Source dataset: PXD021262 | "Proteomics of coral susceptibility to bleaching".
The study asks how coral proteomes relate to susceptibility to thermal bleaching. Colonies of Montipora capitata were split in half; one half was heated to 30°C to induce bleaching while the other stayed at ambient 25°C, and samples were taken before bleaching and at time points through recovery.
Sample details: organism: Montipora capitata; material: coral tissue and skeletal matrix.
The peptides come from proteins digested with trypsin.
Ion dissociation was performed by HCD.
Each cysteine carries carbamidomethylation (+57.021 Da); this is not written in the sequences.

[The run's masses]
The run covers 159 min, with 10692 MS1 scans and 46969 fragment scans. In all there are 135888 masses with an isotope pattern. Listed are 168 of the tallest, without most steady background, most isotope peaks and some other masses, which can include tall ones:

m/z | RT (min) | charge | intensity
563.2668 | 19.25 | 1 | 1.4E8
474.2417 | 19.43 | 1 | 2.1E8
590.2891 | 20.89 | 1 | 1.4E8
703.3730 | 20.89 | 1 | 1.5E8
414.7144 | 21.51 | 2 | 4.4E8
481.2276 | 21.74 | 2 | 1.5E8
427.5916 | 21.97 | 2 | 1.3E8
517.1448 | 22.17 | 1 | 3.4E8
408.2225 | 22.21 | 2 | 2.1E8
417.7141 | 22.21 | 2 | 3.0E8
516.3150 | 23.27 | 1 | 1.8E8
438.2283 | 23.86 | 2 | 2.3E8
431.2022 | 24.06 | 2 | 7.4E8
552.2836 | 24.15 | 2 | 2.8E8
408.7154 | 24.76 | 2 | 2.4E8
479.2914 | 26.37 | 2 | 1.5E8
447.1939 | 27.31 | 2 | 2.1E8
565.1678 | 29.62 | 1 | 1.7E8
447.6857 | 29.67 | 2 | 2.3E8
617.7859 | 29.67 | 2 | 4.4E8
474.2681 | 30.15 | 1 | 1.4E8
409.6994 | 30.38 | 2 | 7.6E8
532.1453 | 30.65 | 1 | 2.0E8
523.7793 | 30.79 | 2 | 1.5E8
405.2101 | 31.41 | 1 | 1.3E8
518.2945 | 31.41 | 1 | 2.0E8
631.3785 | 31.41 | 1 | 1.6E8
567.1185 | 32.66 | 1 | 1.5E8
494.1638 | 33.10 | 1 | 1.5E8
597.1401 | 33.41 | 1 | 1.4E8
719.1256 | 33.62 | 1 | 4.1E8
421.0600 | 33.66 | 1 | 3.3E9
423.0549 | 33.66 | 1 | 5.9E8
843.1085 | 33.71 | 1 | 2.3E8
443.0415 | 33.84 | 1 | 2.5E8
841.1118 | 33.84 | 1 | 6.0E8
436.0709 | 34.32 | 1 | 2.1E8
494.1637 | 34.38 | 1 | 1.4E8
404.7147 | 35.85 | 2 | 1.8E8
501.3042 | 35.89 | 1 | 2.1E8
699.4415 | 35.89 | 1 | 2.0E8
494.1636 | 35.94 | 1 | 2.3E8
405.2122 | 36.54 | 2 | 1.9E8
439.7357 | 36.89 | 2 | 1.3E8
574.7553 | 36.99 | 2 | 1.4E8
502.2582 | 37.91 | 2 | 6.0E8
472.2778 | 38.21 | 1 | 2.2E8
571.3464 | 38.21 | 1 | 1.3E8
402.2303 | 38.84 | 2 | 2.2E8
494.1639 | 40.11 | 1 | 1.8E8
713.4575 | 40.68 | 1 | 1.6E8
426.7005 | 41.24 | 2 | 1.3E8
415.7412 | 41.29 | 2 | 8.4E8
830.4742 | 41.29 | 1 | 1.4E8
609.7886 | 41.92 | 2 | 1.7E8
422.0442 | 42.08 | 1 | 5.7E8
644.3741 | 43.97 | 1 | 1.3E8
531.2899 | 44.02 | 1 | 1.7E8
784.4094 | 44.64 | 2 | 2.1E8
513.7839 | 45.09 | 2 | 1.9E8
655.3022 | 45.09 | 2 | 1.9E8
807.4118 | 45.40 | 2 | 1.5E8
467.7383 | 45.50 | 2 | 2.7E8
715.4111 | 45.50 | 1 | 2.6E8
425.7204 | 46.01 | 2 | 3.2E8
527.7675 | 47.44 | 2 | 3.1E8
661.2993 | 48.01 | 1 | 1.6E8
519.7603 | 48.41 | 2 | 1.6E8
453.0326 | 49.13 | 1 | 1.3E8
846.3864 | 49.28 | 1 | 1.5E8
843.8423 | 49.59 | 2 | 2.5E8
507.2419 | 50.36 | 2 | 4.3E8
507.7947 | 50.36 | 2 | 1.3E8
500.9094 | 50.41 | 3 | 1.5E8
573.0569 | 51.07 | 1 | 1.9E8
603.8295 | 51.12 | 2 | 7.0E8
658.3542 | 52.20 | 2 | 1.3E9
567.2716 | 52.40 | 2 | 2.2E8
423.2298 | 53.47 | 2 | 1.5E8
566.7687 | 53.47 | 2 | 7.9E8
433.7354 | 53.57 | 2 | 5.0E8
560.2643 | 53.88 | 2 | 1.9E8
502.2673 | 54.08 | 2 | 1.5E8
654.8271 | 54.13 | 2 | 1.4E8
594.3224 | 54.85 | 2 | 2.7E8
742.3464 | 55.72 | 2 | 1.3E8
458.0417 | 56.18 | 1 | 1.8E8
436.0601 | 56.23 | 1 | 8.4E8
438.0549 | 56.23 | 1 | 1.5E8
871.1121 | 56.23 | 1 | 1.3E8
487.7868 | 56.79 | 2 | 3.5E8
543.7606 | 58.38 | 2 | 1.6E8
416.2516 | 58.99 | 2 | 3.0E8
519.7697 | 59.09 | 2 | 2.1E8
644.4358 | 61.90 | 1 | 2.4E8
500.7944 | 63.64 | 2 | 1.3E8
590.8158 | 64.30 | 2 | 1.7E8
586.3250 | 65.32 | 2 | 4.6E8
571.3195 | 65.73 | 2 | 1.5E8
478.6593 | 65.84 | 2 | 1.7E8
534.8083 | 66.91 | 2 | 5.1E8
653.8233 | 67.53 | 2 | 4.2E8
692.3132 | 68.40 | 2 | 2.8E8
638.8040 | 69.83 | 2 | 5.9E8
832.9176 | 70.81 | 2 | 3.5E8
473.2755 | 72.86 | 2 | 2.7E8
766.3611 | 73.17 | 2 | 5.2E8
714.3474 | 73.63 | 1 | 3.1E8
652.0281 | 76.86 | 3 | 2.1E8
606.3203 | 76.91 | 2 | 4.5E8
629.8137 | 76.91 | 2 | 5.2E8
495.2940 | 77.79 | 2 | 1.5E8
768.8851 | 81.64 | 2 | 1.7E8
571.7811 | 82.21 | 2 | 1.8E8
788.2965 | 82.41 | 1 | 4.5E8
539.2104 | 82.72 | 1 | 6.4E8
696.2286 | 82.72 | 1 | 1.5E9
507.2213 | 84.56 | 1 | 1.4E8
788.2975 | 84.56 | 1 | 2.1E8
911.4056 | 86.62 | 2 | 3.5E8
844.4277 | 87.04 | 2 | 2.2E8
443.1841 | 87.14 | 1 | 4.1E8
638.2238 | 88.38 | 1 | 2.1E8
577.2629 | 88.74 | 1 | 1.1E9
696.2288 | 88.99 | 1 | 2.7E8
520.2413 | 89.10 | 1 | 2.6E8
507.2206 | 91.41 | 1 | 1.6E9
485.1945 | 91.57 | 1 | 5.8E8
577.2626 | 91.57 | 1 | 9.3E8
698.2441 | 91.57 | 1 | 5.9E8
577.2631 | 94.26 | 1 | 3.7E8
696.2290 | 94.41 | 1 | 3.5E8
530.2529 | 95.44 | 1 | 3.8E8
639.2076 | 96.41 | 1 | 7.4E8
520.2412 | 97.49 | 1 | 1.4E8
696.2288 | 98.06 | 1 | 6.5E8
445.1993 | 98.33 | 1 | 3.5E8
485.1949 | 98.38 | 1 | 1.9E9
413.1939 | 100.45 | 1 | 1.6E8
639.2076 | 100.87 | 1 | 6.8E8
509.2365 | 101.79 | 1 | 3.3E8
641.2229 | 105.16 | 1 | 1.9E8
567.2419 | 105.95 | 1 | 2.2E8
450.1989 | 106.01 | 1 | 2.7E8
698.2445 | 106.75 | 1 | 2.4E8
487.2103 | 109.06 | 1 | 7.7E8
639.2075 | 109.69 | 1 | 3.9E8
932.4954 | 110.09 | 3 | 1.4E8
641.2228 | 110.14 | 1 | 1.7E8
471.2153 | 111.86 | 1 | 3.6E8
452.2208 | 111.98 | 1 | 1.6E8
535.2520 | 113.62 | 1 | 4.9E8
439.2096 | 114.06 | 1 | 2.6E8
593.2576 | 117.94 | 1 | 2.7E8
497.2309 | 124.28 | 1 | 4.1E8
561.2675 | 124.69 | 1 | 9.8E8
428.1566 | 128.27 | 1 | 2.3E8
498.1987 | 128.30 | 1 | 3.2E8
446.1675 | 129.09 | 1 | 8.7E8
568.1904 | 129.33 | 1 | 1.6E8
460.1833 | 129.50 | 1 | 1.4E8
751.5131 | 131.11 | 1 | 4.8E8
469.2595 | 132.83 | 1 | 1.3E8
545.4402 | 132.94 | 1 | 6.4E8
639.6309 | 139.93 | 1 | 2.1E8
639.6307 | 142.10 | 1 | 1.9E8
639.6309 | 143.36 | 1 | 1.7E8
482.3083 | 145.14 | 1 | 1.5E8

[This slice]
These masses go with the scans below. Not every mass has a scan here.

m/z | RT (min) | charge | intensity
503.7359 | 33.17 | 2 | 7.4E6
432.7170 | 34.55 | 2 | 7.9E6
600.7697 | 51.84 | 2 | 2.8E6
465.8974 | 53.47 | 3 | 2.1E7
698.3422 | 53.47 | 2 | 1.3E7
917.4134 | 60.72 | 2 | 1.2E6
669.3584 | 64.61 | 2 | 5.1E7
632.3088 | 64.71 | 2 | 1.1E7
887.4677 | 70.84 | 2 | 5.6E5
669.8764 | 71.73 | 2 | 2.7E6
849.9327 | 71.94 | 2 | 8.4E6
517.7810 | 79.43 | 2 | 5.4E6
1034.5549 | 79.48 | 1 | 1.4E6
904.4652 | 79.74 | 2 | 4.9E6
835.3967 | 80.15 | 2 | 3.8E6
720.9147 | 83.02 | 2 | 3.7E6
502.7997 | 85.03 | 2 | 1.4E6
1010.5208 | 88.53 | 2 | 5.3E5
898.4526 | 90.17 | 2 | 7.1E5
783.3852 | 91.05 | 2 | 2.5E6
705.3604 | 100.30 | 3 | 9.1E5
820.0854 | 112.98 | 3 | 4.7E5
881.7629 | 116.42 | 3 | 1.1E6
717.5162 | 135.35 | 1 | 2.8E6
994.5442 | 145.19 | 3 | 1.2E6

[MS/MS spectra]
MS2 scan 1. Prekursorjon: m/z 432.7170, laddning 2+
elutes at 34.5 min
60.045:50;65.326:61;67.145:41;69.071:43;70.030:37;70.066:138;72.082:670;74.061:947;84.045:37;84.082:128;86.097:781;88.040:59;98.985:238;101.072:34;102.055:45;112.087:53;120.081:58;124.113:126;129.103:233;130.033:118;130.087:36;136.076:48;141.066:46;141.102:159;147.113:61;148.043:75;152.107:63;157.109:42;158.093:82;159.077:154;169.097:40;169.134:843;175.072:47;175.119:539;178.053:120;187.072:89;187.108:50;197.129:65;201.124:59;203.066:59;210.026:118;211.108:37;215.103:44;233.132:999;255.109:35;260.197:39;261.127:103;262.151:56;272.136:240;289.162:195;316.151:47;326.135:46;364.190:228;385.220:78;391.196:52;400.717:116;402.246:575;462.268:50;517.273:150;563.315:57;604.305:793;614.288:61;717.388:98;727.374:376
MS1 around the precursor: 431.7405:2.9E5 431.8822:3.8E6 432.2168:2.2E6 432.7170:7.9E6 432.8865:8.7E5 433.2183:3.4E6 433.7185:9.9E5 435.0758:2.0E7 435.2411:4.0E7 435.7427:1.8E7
Best match: M[Oxidation]ISDINR [possible]; M[Oxidation]LSDLNR [possible]
These differ only by I and L, which have the same mass.
Assigned peaks for the first candidate: {"233.132": "a2", "604.305": "y5", "86.097": "imm L/I", "402.246": "y3", "175.119": "y1", "272.136": "y2-NH3", "289.162": "y2", "517.273": "y4", "400.717": "precursor-CH4SO^2", "261.127": "b2", "717.388": "y6", "158.093": "y1-NH3", "385.220": "y3-NH3", "197.129": "b2-CH4SO", "201.124": "internal IS", "88.040": "imm D", "203.066": "internal SD", "112.087": "imm R-NH3", "60.045": "imm S", "175.072": "internal SD-CO", "316.151": "internal ISD", "157.109": "y1-H2O"}

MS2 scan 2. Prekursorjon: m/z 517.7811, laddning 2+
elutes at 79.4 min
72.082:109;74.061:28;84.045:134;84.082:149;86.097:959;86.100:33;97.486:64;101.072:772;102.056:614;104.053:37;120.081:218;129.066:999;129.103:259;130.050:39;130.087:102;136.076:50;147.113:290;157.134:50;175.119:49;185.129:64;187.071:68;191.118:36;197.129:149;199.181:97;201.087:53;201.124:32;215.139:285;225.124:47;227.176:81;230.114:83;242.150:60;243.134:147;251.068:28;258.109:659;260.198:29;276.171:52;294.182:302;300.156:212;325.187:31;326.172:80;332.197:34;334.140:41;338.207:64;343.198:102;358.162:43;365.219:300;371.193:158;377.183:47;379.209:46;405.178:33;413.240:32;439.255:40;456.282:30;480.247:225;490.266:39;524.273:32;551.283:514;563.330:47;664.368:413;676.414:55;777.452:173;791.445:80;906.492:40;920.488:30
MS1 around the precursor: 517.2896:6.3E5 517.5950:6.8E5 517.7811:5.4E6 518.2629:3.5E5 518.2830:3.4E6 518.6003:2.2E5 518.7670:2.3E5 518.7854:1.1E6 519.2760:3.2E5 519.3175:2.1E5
Best match: GAELLAN[Deamidated]AFK [confident]
Assigned peaks: {"129.066": "b2", "86.097": "imm L/I", "101.072": "a2", "258.109": "b3", "102.056": "imm E", "551.283": "y5", "664.368": "y6", "294.182": "y2", "365.219": "y3", "147.113": "y1", "215.139": "internal EL-CO", "129.103": "y1-H2O", "480.247": "y4", "120.081": "imm F", "300.156": "internal LAN[Deamidated]", "777.452": "y7", "371.193": "b4", "84.082": "imm K-NH3", "243.134": "internal EL", "84.045": "imm E-H2O", "130.087": "y1-NH3", "343.198": "a4", "199.181": "internal LL-CO", "230.114": "a3", "227.176": "internal LL", "187.071": "internal AN[Deamidated]", "185.129": "internal LA", "201.087": "internal AE", "276.171": "y2-H2O", "157.134": "internal LA-CO", "225.124": "internal EL-H2O", "334.140": "internal N[Deamidated]AF", "906.492": "y8", "405.178": "internal AN[Deamidated]AF", "413.240": "internal LLAN[Deamidated]"}

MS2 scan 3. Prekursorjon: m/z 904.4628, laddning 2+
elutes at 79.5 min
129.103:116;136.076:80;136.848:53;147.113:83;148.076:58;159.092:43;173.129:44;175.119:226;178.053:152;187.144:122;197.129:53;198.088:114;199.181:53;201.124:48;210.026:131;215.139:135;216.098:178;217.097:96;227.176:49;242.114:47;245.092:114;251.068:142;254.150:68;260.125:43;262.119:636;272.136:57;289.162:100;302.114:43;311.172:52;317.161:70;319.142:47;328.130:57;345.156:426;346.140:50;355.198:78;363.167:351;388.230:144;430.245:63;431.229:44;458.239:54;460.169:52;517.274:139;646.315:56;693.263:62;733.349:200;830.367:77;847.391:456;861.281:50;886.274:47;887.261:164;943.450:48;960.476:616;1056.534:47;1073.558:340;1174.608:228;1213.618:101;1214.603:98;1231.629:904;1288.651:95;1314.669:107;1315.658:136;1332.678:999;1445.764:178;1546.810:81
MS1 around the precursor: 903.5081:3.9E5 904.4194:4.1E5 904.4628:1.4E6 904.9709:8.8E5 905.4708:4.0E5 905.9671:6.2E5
Best match: unidentified

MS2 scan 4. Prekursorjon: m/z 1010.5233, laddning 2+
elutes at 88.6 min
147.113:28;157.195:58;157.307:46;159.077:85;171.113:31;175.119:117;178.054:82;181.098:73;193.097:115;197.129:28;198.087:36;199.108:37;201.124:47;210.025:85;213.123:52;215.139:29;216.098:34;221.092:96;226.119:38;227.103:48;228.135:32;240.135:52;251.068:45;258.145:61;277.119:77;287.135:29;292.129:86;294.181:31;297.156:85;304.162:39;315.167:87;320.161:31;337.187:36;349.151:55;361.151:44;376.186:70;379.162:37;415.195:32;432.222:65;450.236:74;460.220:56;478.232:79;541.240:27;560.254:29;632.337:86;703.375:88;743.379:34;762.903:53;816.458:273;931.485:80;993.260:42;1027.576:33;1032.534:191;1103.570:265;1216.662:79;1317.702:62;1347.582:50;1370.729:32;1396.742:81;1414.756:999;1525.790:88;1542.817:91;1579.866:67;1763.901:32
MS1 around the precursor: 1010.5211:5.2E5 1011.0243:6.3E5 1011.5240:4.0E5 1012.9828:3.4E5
Best match: SAVGYQPTLATDLASLQER [confident]
Assigned peaks: {"1414.756": "y13", "816.458": "y7", "1103.570": "y10", "1032.534": "y9", "175.119": "y1", "193.097": "internal GY-CO", "221.092": "internal GY", "1542.817": "y14", "703.375": "y6", "1525.790": "y14-NH3", "315.167": "b4", "632.337": "y5", "292.129": "internal YQ", "297.156": "b4-H2O", "159.077": "b2", "1396.742": "y13-H2O", "931.485": "y8", "1216.662": "y11", "478.232": "b5", "450.236": "a5", "181.098": "internal PT-H2O", "432.222": "y3", "1317.702": "y12", "258.145": "b3", "460.220": "b5-H2O", "349.151": "internal GYQ", "762.903": "y14-H2O^2", "240.135": "b3-H2O", "201.124": "internal SL", "304.162": "y2", "226.119": "internal QP", "199.108": "internal PT", "228.135": "internal AVG", "415.195": "y3-NH3", "320.161": "internal VGY", "171.113": "internal AV", "287.135": "y2-NH3", "215.139": "internal TL", "197.129": "internal TL-H2O"}

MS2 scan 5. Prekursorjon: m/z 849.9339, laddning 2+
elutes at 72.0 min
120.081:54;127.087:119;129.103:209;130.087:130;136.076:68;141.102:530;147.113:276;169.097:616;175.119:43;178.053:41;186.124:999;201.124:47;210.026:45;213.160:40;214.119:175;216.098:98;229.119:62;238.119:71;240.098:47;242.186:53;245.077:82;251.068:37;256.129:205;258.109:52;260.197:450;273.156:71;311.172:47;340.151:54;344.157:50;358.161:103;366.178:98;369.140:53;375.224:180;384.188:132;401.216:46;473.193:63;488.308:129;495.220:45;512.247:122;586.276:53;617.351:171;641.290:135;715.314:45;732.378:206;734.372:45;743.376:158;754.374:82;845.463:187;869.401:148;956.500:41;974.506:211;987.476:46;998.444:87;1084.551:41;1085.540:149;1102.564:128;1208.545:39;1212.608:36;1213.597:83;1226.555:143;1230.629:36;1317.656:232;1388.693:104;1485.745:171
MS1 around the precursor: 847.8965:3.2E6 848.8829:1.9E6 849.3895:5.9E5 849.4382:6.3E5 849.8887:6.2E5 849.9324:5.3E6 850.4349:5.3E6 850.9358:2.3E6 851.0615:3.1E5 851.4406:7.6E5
Best match: NVPASQQELDELDLK [confident]
Assigned peaks: {"186.124": "a2", "169.097": "internal PA", "141.102": "internal PA-CO", "260.197": "y2", "147.113": "y1", "1317.656": "y11", "974.506": "y8", "129.103": "y1-H2O", "732.378": "y6", "256.129": "internal PAS", "845.463": "y7", "375.224": "y3", "214.119": "b2", "617.351": "y5", "1485.745": "y13", "743.376": "y13^2", "1085.540": "y9-NH3", "641.290": "internal PASQQE", "384.188": "internal PASQ", "130.087": "y1-NH3", "488.308": "y4", "1102.564": "y9", "512.247": "internal PASQQ", "1388.693": "y12", "358.161": "internal ELD", "216.098": "internal SQ", "1213.597": "y10-NH3", "245.077": "internal DE", "238.119": "internal PAS-H2O", "229.119": "internal LD", "340.151": "internal ELD-H2O", "242.186": "y2-H2O", "258.109": "internal QE", "344.157": "internal SQQ", "201.124": "internal LD-CO", "311.172": "b3", "240.098": "internal QE-H2O", "734.372": "y13-H2O^2", "1084.551": "y9-H2O", "956.500": "y8-H2O", "1230.629": "y10", "1212.608": "y10-H2O"}

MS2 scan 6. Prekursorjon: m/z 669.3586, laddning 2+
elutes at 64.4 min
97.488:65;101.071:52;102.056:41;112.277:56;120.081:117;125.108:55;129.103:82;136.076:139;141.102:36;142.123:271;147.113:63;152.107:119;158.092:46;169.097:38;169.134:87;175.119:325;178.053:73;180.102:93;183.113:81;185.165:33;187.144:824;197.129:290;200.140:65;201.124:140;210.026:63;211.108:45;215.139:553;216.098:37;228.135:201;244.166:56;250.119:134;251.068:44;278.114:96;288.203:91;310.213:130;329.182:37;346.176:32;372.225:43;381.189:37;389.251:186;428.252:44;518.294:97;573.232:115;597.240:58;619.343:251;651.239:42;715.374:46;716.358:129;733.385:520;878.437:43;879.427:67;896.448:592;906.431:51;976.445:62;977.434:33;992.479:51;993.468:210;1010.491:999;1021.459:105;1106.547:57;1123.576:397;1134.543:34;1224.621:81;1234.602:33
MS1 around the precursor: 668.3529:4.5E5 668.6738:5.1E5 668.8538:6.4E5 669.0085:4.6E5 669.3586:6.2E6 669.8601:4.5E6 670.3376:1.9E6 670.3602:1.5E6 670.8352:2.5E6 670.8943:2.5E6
Best match: LTINYNTETIR [confident]
Assigned peaks: {"1010.491": "y8", "187.144": "a2", "896.448": "y7", "215.139": "b2", "733.385": "y6", "1123.576": "y9", "175.119": "y1", "197.129": "b2-H2O", "619.343": "y5", "993.468": "y8-NH3", "228.135": "internal IN", "389.251": "y3", "136.076": "imm Y", "250.119": "internal NY-CO", "310.213": "b3-H2O", "716.358": "y6-NH3", "518.294": "y4", "278.114": "internal NY", "288.203": "y2", "1224.621": "y10", "879.427": "y7-NH3", "200.140": "internal IN-CO", "1106.547": "y9-NH3", "992.479": "y8-H2O", "158.092": "y1-NH3", "715.374": "y6-H2O", "372.225": "y3-NH3", "878.437": "y7-H2O", "102.056": "imm E", "329.182": "internal TIN", "216.098": "internal NT"}

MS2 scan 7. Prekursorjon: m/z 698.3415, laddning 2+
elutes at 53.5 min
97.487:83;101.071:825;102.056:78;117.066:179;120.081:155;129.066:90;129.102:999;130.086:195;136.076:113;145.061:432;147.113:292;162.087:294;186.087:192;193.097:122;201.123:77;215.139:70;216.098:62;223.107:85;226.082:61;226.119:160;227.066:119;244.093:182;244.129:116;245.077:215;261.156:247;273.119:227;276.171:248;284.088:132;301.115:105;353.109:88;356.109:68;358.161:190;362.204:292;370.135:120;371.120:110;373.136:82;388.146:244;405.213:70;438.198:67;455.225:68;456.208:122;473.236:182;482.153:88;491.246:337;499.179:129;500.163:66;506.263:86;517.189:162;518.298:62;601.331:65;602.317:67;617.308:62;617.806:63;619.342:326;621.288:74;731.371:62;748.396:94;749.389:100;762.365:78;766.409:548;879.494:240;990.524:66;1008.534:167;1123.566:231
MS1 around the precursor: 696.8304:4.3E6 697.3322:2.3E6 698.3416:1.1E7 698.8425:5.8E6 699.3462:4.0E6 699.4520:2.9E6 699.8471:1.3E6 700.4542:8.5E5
Best match: SGQDEIFKETNK [likely]
Assigned peaks: {"129.102": "y1-H2O", "101.071": "imm Q", "766.409": "y6", "145.061": "b2", "491.246": "y4", "619.342": "y5", "362.204": "y3", "147.113": "y1", "276.171": "internal FK", "261.156": "y2", "388.146": "b4", "879.494": "y7", "1123.566": "y9", "273.119": "b3", "245.077": "internal DE", "130.086": "y1-NH3", "186.087": "internal GQ", "358.161": "internal DEI", "244.093": "internal QD", "473.236": "y4-H2O", "117.066": "a2", "1008.534": "y8", "517.189": "b5", "120.081": "imm F", "499.179": "b5-H2O", "370.135": "b4-H2O", "227.066": "internal DE-H2O", "244.129": "y2-NH3", "371.120": "b4-NH3", "301.115": "internal GQD", "749.389": "y6-NH3", "748.396": "y6-H2O", "506.263": "internal FKET", "373.136": "internal QDE", "102.056": "imm E", "405.213": "internal FKE", "602.317": "y5-NH3", "500.163": "b5-NH3", "990.524": "y8-H2O", "601.331": "y5-H2O", "617.806": "y10-NH3^2", "216.098": "internal TN", "518.298": "internal EIFK", "617.308": "y10-H2O^2"}

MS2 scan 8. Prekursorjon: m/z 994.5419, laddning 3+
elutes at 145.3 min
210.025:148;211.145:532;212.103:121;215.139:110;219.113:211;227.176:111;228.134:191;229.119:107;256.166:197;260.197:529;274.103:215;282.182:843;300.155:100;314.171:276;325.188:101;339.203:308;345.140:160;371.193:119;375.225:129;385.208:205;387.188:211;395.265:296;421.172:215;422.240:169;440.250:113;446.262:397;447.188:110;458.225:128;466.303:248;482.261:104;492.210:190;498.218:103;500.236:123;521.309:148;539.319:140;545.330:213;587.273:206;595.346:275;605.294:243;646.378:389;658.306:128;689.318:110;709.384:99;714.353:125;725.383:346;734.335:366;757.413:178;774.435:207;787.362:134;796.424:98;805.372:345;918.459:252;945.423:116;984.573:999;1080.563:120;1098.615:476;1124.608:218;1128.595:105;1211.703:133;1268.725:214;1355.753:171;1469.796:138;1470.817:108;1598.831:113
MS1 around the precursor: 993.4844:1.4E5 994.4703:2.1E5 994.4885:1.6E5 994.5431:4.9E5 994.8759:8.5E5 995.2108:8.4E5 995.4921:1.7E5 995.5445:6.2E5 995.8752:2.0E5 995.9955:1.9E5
Best match: AFSDALEAIPLALAENSGLNPIQTVADIK [probable]
Assigned peaks: {"984.573": "y9", "282.182": "internal AIP", "211.145": "internal IP", "260.197": "y2", "1098.615": "y10", "446.262": "y4", "646.378": "y6", "734.335": "b7", "805.372": "b8", "339.203": "internal PIQ", "395.265": "internal AIPL", "314.171": "internal ALE", "595.346": "internal PLALAE", "918.459": "b9", "466.303": "internal PLALA", "605.294": "b6", "274.103": "internal SDA", "421.172": "b4", "1268.725": "y12", "545.330": "y5", "219.113": "b2", "387.188": "internal SDAL", "774.435": "y7", "385.208": "internal ALEA", "256.166": "internal ALA", "228.134": "internal LN", "492.210": "b5", "757.413": "y7-NH3", "1355.753": "y13", "539.319": "internal PIQTV", "1469.796": "y14", "787.362": "b8-H2O", "1211.703": "y11", "375.225": "y3", "212.103": "internal NP", "440.250": "internal PIQT", "1598.831": "y15", "229.119": "internal DI", "1128.595": "b11", "325.188": "internal LNP", "300.155": "internal DAL"}

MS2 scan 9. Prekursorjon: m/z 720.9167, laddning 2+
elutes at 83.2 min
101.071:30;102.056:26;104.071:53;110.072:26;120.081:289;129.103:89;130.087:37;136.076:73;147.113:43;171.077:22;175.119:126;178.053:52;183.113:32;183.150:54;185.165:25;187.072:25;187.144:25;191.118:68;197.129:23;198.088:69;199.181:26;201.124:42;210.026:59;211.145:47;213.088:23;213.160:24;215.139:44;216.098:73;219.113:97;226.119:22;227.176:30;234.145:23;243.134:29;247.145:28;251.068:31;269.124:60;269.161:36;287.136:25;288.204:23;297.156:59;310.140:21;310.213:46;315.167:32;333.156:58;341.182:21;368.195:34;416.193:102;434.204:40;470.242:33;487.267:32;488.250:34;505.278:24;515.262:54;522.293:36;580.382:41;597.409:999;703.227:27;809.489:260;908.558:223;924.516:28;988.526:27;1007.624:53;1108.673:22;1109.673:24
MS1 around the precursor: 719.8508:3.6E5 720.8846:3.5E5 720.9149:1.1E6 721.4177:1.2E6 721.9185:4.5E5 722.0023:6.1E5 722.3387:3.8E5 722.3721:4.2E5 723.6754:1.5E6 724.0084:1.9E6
Best match: FANTVVPDPIVIR [confident]
Assigned peaks: {"597.409": "y5", "120.081": "imm F", "809.489": "y7", "908.558": "y8", "175.119": "y1", "416.193": "b4-H2O", "219.113": "b2", "216.098": "internal NT", "198.088": "internal NT-H2O", "191.118": "a2", "269.124": "internal ANT-H2O", "297.156": "internal NTV-H2O", "333.156": "b3", "183.150": "internal PI-CO", "515.262": "b5-H2O", "1007.624": "y9", "211.145": "internal PI", "310.213": "internal PIV", "201.124": "internal TV", "580.382": "y5-NH3", "434.204": "b4", "522.293": "internal PDPIV", "315.167": "internal NTV", "183.113": "internal TV-H2O", "185.165": "internal IV-CO", "287.136": "internal ANT", "1109.673": "y10 iso1", "213.160": "internal IV", "213.088": "internal PD", "197.129": "internal VP", "288.204": "y2", "1108.673": "y10", "310.140": "internal PDP"}

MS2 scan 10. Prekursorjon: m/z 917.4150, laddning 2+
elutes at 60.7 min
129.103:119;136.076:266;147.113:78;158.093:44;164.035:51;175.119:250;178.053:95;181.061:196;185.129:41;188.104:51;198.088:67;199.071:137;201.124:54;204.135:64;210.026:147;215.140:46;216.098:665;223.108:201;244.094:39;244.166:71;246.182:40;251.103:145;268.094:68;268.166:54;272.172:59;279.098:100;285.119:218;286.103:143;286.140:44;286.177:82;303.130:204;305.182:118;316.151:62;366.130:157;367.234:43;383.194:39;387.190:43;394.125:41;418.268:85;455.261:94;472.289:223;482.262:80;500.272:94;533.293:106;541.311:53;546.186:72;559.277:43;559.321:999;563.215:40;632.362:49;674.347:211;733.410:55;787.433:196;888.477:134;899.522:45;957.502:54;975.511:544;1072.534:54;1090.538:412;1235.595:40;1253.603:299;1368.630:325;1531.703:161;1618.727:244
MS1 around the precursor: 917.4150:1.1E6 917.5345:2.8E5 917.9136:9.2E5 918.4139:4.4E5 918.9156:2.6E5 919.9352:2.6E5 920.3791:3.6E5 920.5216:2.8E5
Best match: SQSYDYDSTLDSPTVR [confident]
Assigned peaks: {"559.321": "y5", "216.098": "b2", "975.511": "y9", "1090.538": "y10", "1368.630": "y12", "1253.603": "y11", "136.076": "imm Y", "175.119": "y1", "1618.727": "y14", "472.289": "y4", "285.119": "b3-H2O", "674.347": "y6", "303.130": "b3", "223.108": "internal SY-CO", "787.433": "y7", "1531.703": "y13", "366.130": "internal SYD", "251.103": "internal SY", "286.103": "b3-NH3", "199.071": "b2-NH3", "888.477": "y8", "279.098": "internal YD", "455.261": "y4-NH3", "198.088": "b2-H2O", "316.151": "internal LDS", "957.502": "y9-H2O", "1072.534": "y10-H2O", "201.124": "internal TV", "541.311": "y5-H2O", "188.104": "a2", "215.140": "internal TL", "158.093": "y1-NH3", "286.140": "internal SPT", "394.125": "internal DYD", "1235.595": "y11-H2O", "563.215": "b5-H2O"}

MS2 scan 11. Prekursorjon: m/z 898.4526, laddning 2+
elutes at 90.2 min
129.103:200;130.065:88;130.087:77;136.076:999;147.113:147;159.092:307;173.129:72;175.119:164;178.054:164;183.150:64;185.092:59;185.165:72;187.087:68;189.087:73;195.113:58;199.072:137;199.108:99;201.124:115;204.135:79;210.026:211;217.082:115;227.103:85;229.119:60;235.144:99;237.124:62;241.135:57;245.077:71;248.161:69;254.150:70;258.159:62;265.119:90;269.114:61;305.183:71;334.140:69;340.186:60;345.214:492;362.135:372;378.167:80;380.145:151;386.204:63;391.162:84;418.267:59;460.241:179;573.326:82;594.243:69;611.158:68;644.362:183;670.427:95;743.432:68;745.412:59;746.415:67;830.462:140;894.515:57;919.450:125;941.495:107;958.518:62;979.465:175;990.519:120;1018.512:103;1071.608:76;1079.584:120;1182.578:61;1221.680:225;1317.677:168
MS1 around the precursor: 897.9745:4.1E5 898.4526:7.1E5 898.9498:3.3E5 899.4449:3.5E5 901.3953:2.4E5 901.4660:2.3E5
Best match: DTYVDMIQSGIIDPTK [probable]
Assigned peaks: {"136.076": "imm Y", "345.214": "y3", "362.135": "b3-H2O", "129.103": "y1-H2O", "460.241": "y4", "1317.677": "y12", "380.145": "b3", "147.113": "y1", "830.462": "y8", "199.072": "b2-H2O", "201.124": "internal ID-CO", "217.082": "b2", "941.495": "y9-NH3", "199.108": "internal PT", "265.119": "internal TY", "573.326": "y5", "378.167": "internal YVD", "130.087": "y1-NH3", "1071.608": "y10", "189.087": "a2", "248.161": "y2", "594.243": "b5", "743.432": "y7", "386.204": "internal IQSG", "237.124": "internal TY-CO", "958.518": "y9", "229.119": "internal ID"}

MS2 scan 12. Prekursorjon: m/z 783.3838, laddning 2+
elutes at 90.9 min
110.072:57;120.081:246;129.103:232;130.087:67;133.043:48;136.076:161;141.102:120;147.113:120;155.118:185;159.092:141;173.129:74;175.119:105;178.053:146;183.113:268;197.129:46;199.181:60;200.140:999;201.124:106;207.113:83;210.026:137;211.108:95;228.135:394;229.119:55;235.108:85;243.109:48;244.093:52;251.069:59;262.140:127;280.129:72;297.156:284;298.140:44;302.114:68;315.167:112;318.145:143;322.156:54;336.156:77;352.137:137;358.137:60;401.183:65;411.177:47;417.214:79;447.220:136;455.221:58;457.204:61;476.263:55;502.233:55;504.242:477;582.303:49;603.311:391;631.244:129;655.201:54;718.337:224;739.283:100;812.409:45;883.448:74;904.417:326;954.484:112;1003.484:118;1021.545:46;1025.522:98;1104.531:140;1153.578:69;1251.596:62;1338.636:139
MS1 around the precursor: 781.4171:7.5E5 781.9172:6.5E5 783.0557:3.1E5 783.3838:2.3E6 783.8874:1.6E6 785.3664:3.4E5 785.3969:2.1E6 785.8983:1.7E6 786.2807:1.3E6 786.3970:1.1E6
Best match: NISFTVWDVGGQDK [probable]
Assigned peaks: {"200.140": "a2", "504.242": "y5", "228.135": "b2", "603.311": "y6", "904.417": "y8", "297.156": "b3-H2O", "183.113": "internal IS-H2O", "120.081": "imm F", "129.103": "y1-H2O", "718.337": "y7", "318.145": "internal SFT-H2O", "159.092": "imm W", "1104.531": "y10", "1338.636": "y12", "447.220": "y4", "262.140": "y2", "147.113": "y1", "1003.484": "y9", "315.167": "b3", "201.124": "internal IS", "211.108": "b2-NH3", "235.108": "internal SF", "207.113": "internal SF-CO", "336.156": "internal SFT", "173.129": "internal IS-CO", "302.114": "internal WD", "130.087": "y1-NH3", "401.183": "internal VWD", "1251.596": "y11", "358.137": "internal GGQD", "502.233": "internal TVWD", "244.093": "internal QD", "243.109": "internal GGQ", "298.140": "b3-NH3"}

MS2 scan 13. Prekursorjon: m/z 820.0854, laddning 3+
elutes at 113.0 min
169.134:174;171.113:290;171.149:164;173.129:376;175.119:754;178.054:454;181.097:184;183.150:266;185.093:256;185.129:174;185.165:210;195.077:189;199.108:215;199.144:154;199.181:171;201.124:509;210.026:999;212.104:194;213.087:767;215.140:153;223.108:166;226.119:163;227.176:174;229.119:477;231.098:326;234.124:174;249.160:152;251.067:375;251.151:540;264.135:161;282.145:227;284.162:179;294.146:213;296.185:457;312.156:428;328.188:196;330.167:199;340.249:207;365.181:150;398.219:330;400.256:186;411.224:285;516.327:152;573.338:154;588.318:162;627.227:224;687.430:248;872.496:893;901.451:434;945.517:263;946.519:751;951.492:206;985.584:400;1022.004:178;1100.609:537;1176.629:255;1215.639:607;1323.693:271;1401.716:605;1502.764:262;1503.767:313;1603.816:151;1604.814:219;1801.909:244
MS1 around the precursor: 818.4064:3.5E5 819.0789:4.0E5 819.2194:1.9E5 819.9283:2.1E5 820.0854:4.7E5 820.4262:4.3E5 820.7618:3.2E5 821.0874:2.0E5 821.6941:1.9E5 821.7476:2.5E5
Best match: ETVVEVPTTTWDDIGGLENVKR [confident]
Assigned peaks: {"872.496": "y8", "213.087": "b2-H2O", "175.119": "y1", "1215.639": "y11", "1401.716": "y12", "1100.609": "y10", "312.156": "b3-H2O", "985.584": "y9", "231.098": "b2", "1503.767": "y13 iso1", "411.224": "b4-H2O", "1502.764": "y13", "1801.909": "y16", "1604.814": "y14 iso1", "330.167": "b3", "328.188": "internal VVE", "516.327": "y4", "1603.816": "y14"}

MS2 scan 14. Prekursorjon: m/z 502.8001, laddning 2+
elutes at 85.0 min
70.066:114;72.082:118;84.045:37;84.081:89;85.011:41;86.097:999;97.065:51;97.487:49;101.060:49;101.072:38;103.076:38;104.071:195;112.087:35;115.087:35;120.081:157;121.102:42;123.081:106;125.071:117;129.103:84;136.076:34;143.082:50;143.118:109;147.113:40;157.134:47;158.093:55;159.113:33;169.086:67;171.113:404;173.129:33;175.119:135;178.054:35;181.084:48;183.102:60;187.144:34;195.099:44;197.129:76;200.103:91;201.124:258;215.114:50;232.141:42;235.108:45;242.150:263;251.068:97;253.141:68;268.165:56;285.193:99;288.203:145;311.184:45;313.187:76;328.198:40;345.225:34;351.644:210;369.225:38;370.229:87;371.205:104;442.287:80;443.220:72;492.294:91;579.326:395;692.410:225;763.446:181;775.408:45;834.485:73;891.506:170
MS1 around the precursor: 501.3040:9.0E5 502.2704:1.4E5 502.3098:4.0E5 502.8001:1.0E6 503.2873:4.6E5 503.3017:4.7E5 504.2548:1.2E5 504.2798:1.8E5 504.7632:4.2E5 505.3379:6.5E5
Best match: LGAALSFLGR [confident]
Assigned peaks: {"86.097": "imm L/I", "171.113": "b2", "579.326": "y5", "242.150": "b3", "201.124": "internal LS", "692.410": "y6", "763.446": "y7", "891.506": "y9", "120.081": "imm F", "175.119": "y1", "143.118": "a2", "285.193": "a4", "492.294": "y4", "200.103": "internal GAA", "313.187": "b4", "834.485": "y8", "158.093": "y1-NH3", "143.082": "internal AA", "215.114": "y2-NH3", "235.108": "internal SF", "232.141": "y2", "328.198": "y3-NH3", "112.087": "imm R-NH3", "115.087": "internal AA-CO", "345.225": "y3", "173.129": "internal LS-CO"}

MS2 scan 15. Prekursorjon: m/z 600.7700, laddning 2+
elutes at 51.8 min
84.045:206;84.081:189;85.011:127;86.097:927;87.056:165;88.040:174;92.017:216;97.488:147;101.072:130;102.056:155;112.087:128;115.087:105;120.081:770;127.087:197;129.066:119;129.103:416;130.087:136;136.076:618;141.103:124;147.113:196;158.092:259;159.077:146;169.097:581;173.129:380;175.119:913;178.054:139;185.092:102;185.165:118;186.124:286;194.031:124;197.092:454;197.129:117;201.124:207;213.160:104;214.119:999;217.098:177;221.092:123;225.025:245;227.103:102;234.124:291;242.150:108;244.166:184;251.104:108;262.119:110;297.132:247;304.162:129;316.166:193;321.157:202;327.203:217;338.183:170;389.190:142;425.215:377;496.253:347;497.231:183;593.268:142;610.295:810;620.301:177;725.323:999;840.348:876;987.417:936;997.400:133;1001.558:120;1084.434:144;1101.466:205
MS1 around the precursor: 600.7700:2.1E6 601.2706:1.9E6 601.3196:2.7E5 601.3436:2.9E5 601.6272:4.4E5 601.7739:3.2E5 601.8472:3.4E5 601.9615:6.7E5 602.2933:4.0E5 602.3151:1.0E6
Best match: VNFDDNASYR [confident]
Assigned peaks: {"214.119": "b2", "725.323": "y6", "987.417": "y8", "175.119": "y1", "840.348": "y7", "610.295": "y5", "120.081": "imm F", "136.076": "imm Y", "197.092": "b2-NH3", "425.215": "y3", "496.253": "y4", "234.124": "internal NF-CO", "186.124": "a2", "158.092": "y1-NH3", "1101.466": "y9", "321.157": "y2-NH3", "88.040": "imm D", "338.183": "y2", "87.056": "imm N", "159.077": "internal AS", "1084.434": "y9-NH3", "593.268": "y5-NH3", "112.087": "imm R-NH3", "262.119": "internal NF", "251.104": "internal SY"}

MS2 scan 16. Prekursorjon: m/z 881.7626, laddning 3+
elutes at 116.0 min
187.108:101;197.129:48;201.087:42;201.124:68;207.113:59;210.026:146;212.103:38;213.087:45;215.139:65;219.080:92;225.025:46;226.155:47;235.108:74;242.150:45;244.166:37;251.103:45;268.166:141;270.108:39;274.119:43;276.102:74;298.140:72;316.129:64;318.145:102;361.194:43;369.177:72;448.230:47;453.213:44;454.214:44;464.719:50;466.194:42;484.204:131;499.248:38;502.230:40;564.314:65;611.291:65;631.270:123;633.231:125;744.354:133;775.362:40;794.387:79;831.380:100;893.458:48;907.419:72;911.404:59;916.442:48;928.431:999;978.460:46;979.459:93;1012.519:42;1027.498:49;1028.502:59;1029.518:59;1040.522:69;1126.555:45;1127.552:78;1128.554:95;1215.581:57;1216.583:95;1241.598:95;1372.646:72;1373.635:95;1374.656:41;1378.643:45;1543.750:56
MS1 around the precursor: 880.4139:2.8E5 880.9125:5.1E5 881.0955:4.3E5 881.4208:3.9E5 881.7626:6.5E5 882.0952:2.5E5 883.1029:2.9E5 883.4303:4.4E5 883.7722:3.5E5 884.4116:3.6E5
Best match: VSVPAEADFLYAYSTVPGYYSWR via the M+2 peak [confident]
Assigned peaks: {"928.431": "y7", "268.166": "b3-H2O", "484.204": "internal PAEAD", "631.270": "internal PAEADF", "318.145": "internal PGY", "187.108": "b2", "831.380": "y6", "1216.583": "y10 iso1", "1128.554": "y9", "298.140": "internal PAE", "369.177": "internal PAEA", "611.291": "y4", "911.404": "y7-NH3", "1028.502": "y8 iso1", "1029.518": "b10", "1215.581": "y10", "464.719": "y7^2", "1027.498": "y8", "916.442": "b9", "448.230": "y3", "1378.643": "y11", "361.194": "y2"}

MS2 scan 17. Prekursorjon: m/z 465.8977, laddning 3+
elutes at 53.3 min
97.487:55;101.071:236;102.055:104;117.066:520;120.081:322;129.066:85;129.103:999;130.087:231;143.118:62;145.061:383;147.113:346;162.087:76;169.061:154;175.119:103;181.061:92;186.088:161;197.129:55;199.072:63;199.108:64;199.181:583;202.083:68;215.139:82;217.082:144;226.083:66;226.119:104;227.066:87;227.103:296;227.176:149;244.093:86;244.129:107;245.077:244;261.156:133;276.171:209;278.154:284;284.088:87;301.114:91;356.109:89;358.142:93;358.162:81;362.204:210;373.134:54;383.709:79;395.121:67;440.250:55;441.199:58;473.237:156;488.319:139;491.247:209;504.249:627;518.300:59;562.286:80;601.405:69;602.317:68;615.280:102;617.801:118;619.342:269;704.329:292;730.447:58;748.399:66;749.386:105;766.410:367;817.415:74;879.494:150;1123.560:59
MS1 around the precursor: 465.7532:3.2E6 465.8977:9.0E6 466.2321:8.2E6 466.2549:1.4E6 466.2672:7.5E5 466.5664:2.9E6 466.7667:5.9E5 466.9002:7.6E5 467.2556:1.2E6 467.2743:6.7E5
Best match: SGQEDIFKETNK [confident]
Assigned peaks: {"129.103": "y1-H2O", "117.066": "a2", "145.061": "b2", "766.410": "y6", "147.113": "y1", "120.081": "imm F", "619.342": "y5", "101.071": "imm Q", "130.087": "y1-NH3", "362.204": "y3", "491.247": "y4", "473.237": "y4-H2O", "879.494": "y7", "261.156": "y2", "617.801": "y10-NH3^2", "244.129": "y2-NH3", "749.386": "y6-NH3", "102.055": "imm E", "358.162": "internal EDI", "562.286": "y9^2", "383.709": "y6^2", "602.317": "y5-NH3", "748.399": "y6-H2O", "518.300": "internal IFKE", "1123.560": "y9", "440.250": "y7^2", "373.134": "internal QED"}

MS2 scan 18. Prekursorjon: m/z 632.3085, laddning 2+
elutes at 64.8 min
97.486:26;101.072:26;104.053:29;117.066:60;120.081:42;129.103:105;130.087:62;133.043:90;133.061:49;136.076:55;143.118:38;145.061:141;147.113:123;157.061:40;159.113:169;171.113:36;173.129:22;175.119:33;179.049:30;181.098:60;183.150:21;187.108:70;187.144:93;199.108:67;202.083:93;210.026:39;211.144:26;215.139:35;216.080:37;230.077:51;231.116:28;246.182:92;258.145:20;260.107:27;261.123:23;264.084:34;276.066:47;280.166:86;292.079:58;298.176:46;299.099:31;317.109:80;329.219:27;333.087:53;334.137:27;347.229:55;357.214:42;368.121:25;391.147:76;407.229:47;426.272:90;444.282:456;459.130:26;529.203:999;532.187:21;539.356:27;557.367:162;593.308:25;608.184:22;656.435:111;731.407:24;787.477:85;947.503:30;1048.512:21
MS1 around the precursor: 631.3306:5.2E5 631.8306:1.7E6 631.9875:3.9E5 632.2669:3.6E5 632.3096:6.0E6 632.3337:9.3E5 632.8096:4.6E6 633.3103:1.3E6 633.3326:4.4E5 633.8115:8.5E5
Best match: SGGDCMVLPTVK [confident]
Assigned peaks: {"444.282": "y4", "557.367": "y5", "145.061": "b2", "147.113": "y1", "656.435": "y6", "129.103": "y1-H2O", "202.083": "b3", "246.182": "y2", "133.043": "imm C(cam)", "426.272": "y4-H2O", "280.166": "internal PTV-H2O", "787.477": "y7", "317.109": "b4", "391.147": "internal CMV", "130.087": "y1-NH3", "117.066": "a2", "347.229": "y3", "333.087": "internal GDC", "230.077": "internal GGD", "298.176": "internal PTV", "299.099": "b4-H2O", "947.503": "y8", "104.053": "imm M", "329.219": "y3-H2O", "539.356": "y5-H2O", "459.130": "b5-H2O", "608.184": "b6"}

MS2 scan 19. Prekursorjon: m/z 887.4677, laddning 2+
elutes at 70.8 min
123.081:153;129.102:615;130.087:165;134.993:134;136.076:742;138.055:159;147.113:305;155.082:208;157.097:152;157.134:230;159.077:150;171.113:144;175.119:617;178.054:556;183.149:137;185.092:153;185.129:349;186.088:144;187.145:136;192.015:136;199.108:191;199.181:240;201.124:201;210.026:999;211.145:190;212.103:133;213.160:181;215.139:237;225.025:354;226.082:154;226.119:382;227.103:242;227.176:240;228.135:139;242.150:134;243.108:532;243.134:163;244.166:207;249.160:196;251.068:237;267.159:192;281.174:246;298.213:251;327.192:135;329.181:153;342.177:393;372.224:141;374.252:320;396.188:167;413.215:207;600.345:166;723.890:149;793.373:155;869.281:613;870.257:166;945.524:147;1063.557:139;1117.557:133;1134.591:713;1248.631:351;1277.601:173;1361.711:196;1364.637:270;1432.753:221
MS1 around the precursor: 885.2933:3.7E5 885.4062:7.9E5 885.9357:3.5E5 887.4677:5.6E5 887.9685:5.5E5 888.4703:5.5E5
Best match: NQVALNPSNTVFDAKR [probable]
Assigned peaks: {"1134.591": "y10", "175.119": "y1", "243.108": "b2", "342.177": "b3", "1248.631": "y11", "374.252": "y3", "1432.753": "y13", "413.215": "b4", "1361.711": "y12", "396.188": "b4-NH3", "226.082": "b2-NH3", "1117.557": "y10-NH3"}

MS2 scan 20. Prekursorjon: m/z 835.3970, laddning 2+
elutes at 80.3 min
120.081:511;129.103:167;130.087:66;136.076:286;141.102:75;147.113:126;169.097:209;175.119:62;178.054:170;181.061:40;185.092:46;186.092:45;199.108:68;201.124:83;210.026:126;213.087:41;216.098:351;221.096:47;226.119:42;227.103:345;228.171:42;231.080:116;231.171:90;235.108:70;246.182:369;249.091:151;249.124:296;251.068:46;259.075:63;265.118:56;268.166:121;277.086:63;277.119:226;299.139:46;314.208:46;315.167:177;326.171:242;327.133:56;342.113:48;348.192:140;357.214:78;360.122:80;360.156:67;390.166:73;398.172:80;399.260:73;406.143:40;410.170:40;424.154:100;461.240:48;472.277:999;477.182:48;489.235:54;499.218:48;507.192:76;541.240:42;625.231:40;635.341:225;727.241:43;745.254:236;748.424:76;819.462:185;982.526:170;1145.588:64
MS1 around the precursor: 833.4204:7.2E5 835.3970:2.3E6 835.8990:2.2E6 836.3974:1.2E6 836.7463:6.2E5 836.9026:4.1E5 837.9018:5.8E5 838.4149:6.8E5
Best match: FEM[Oxidation]TYYALYPEVK [confident]
Assigned peaks: {"472.277": "y4", "120.081": "imm F", "246.182": "y2", "227.103": "internal PE", "249.124": "a2", "136.076": "imm Y", "326.171": "internal PEV", "277.119": "b2", "635.341": "y5", "819.462": "y7", "982.526": "y8", "129.103": "y1-H2O", "249.091": "internal M[Oxidation]T", "348.192": "internal YAL", "147.113": "y1", "231.080": "internal M[Oxidation]T-H2O", "424.154": "b3", "398.172": "internal YYA", "357.214": "y3-H2O", "507.192": "b4-H2O", "748.424": "y6", "390.166": "internal YPE", "235.108": "internal YA", "199.108": "internal PE-CO", "360.156": "b3-CH4SO", "130.087": "y1-NH3", "1145.588": "y9", "259.075": "internal EM[Oxidation]-H2O", "277.086": "internal EM[Oxidation]", "327.133": "internal YY", "265.118": "internal TY", "489.235": "internal YPEV", "499.218": "internal TYYA", "221.096": "internal M[Oxidation]T-CO", "299.139": "internal YY-CO", "228.171": "y2-H2O", "406.143": "b3-H2O"}

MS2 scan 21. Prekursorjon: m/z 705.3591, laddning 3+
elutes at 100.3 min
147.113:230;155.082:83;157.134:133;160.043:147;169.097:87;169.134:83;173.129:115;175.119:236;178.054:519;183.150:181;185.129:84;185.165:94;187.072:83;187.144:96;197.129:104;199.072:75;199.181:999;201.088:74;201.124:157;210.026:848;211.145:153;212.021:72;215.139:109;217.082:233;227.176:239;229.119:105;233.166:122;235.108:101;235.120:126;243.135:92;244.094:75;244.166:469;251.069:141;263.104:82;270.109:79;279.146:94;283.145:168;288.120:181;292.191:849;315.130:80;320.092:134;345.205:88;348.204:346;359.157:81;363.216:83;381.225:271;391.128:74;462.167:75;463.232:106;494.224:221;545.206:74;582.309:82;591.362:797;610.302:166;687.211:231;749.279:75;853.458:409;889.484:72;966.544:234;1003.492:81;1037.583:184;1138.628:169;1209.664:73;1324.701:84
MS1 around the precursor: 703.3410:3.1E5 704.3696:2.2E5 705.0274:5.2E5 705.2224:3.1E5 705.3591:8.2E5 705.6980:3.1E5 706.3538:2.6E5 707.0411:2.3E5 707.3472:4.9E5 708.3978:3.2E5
Best match: LITDAAGM[Oxidation]DATAIFDPIHPK via the M+1 peak [confident]
Assigned peaks: {"199.181": "a2", "591.362": "y5", "244.166": "y2", "853.458": "y7", "348.204": "internal PIH", "381.225": "y3", "227.176": "b2", "966.544": "y8", "147.113": "y1", "1037.583": "y9", "288.120": "internal TDA", "1138.628": "y10", "320.092": "internal GM[Oxidation]D", "463.232": "internal DPIH", "1324.701": "y12", "363.216": "y3-H2O", "359.157": "internal TDAA", "315.130": "internal DAAG", "270.109": "internal TDA-H2O", "391.128": "internal AGM[Oxidation]D", "1209.664": "y11"}

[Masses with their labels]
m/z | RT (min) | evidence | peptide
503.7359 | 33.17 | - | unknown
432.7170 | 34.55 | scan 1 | M[Oxidation]ISDINR (I or L uncertain)
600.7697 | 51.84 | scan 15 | VNFDDNASYR
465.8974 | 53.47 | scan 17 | SGQEDIFKETNK
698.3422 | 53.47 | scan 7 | SGQDEIFKETNK (uncertain)
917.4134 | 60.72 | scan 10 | SQSYDYDSTLDSPTVR
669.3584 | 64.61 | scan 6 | LTINYNTETIR
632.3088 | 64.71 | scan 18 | SGGDCMVLPTVK
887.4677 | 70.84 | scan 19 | NQVALNPSNTVFDAKR
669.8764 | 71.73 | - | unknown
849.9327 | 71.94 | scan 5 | NVPASQQELDELDLK
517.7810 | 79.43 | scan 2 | GAELLAN[Deamidated]AFK
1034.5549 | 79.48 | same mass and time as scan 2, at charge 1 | GAELLAN[Deamidated]AFK
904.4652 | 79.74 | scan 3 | unknown
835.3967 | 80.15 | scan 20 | FEM[Oxidation]TYYALYPEVK
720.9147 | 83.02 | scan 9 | FANTVVPDPIVIR
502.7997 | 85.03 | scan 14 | LGAALSFLGR
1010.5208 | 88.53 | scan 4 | SAVGYQPTLATDLASLQER
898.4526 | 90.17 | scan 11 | DTYVDMIQSGIIDPTK
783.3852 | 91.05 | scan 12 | NISFTVWDVGGQDK
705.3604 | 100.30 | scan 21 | LITDAAGM[Oxidation]DATAIFDPIHPK via the M+1 peak
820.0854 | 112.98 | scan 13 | ETVVEVPTTTWDDIGGLENVKR
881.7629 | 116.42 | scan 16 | VSVPAEADFLYAYSTVPGYYSWR via the M+2 peak
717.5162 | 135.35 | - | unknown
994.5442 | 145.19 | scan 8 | AFSDALEAIPLALAENSGLNPIQTVADIK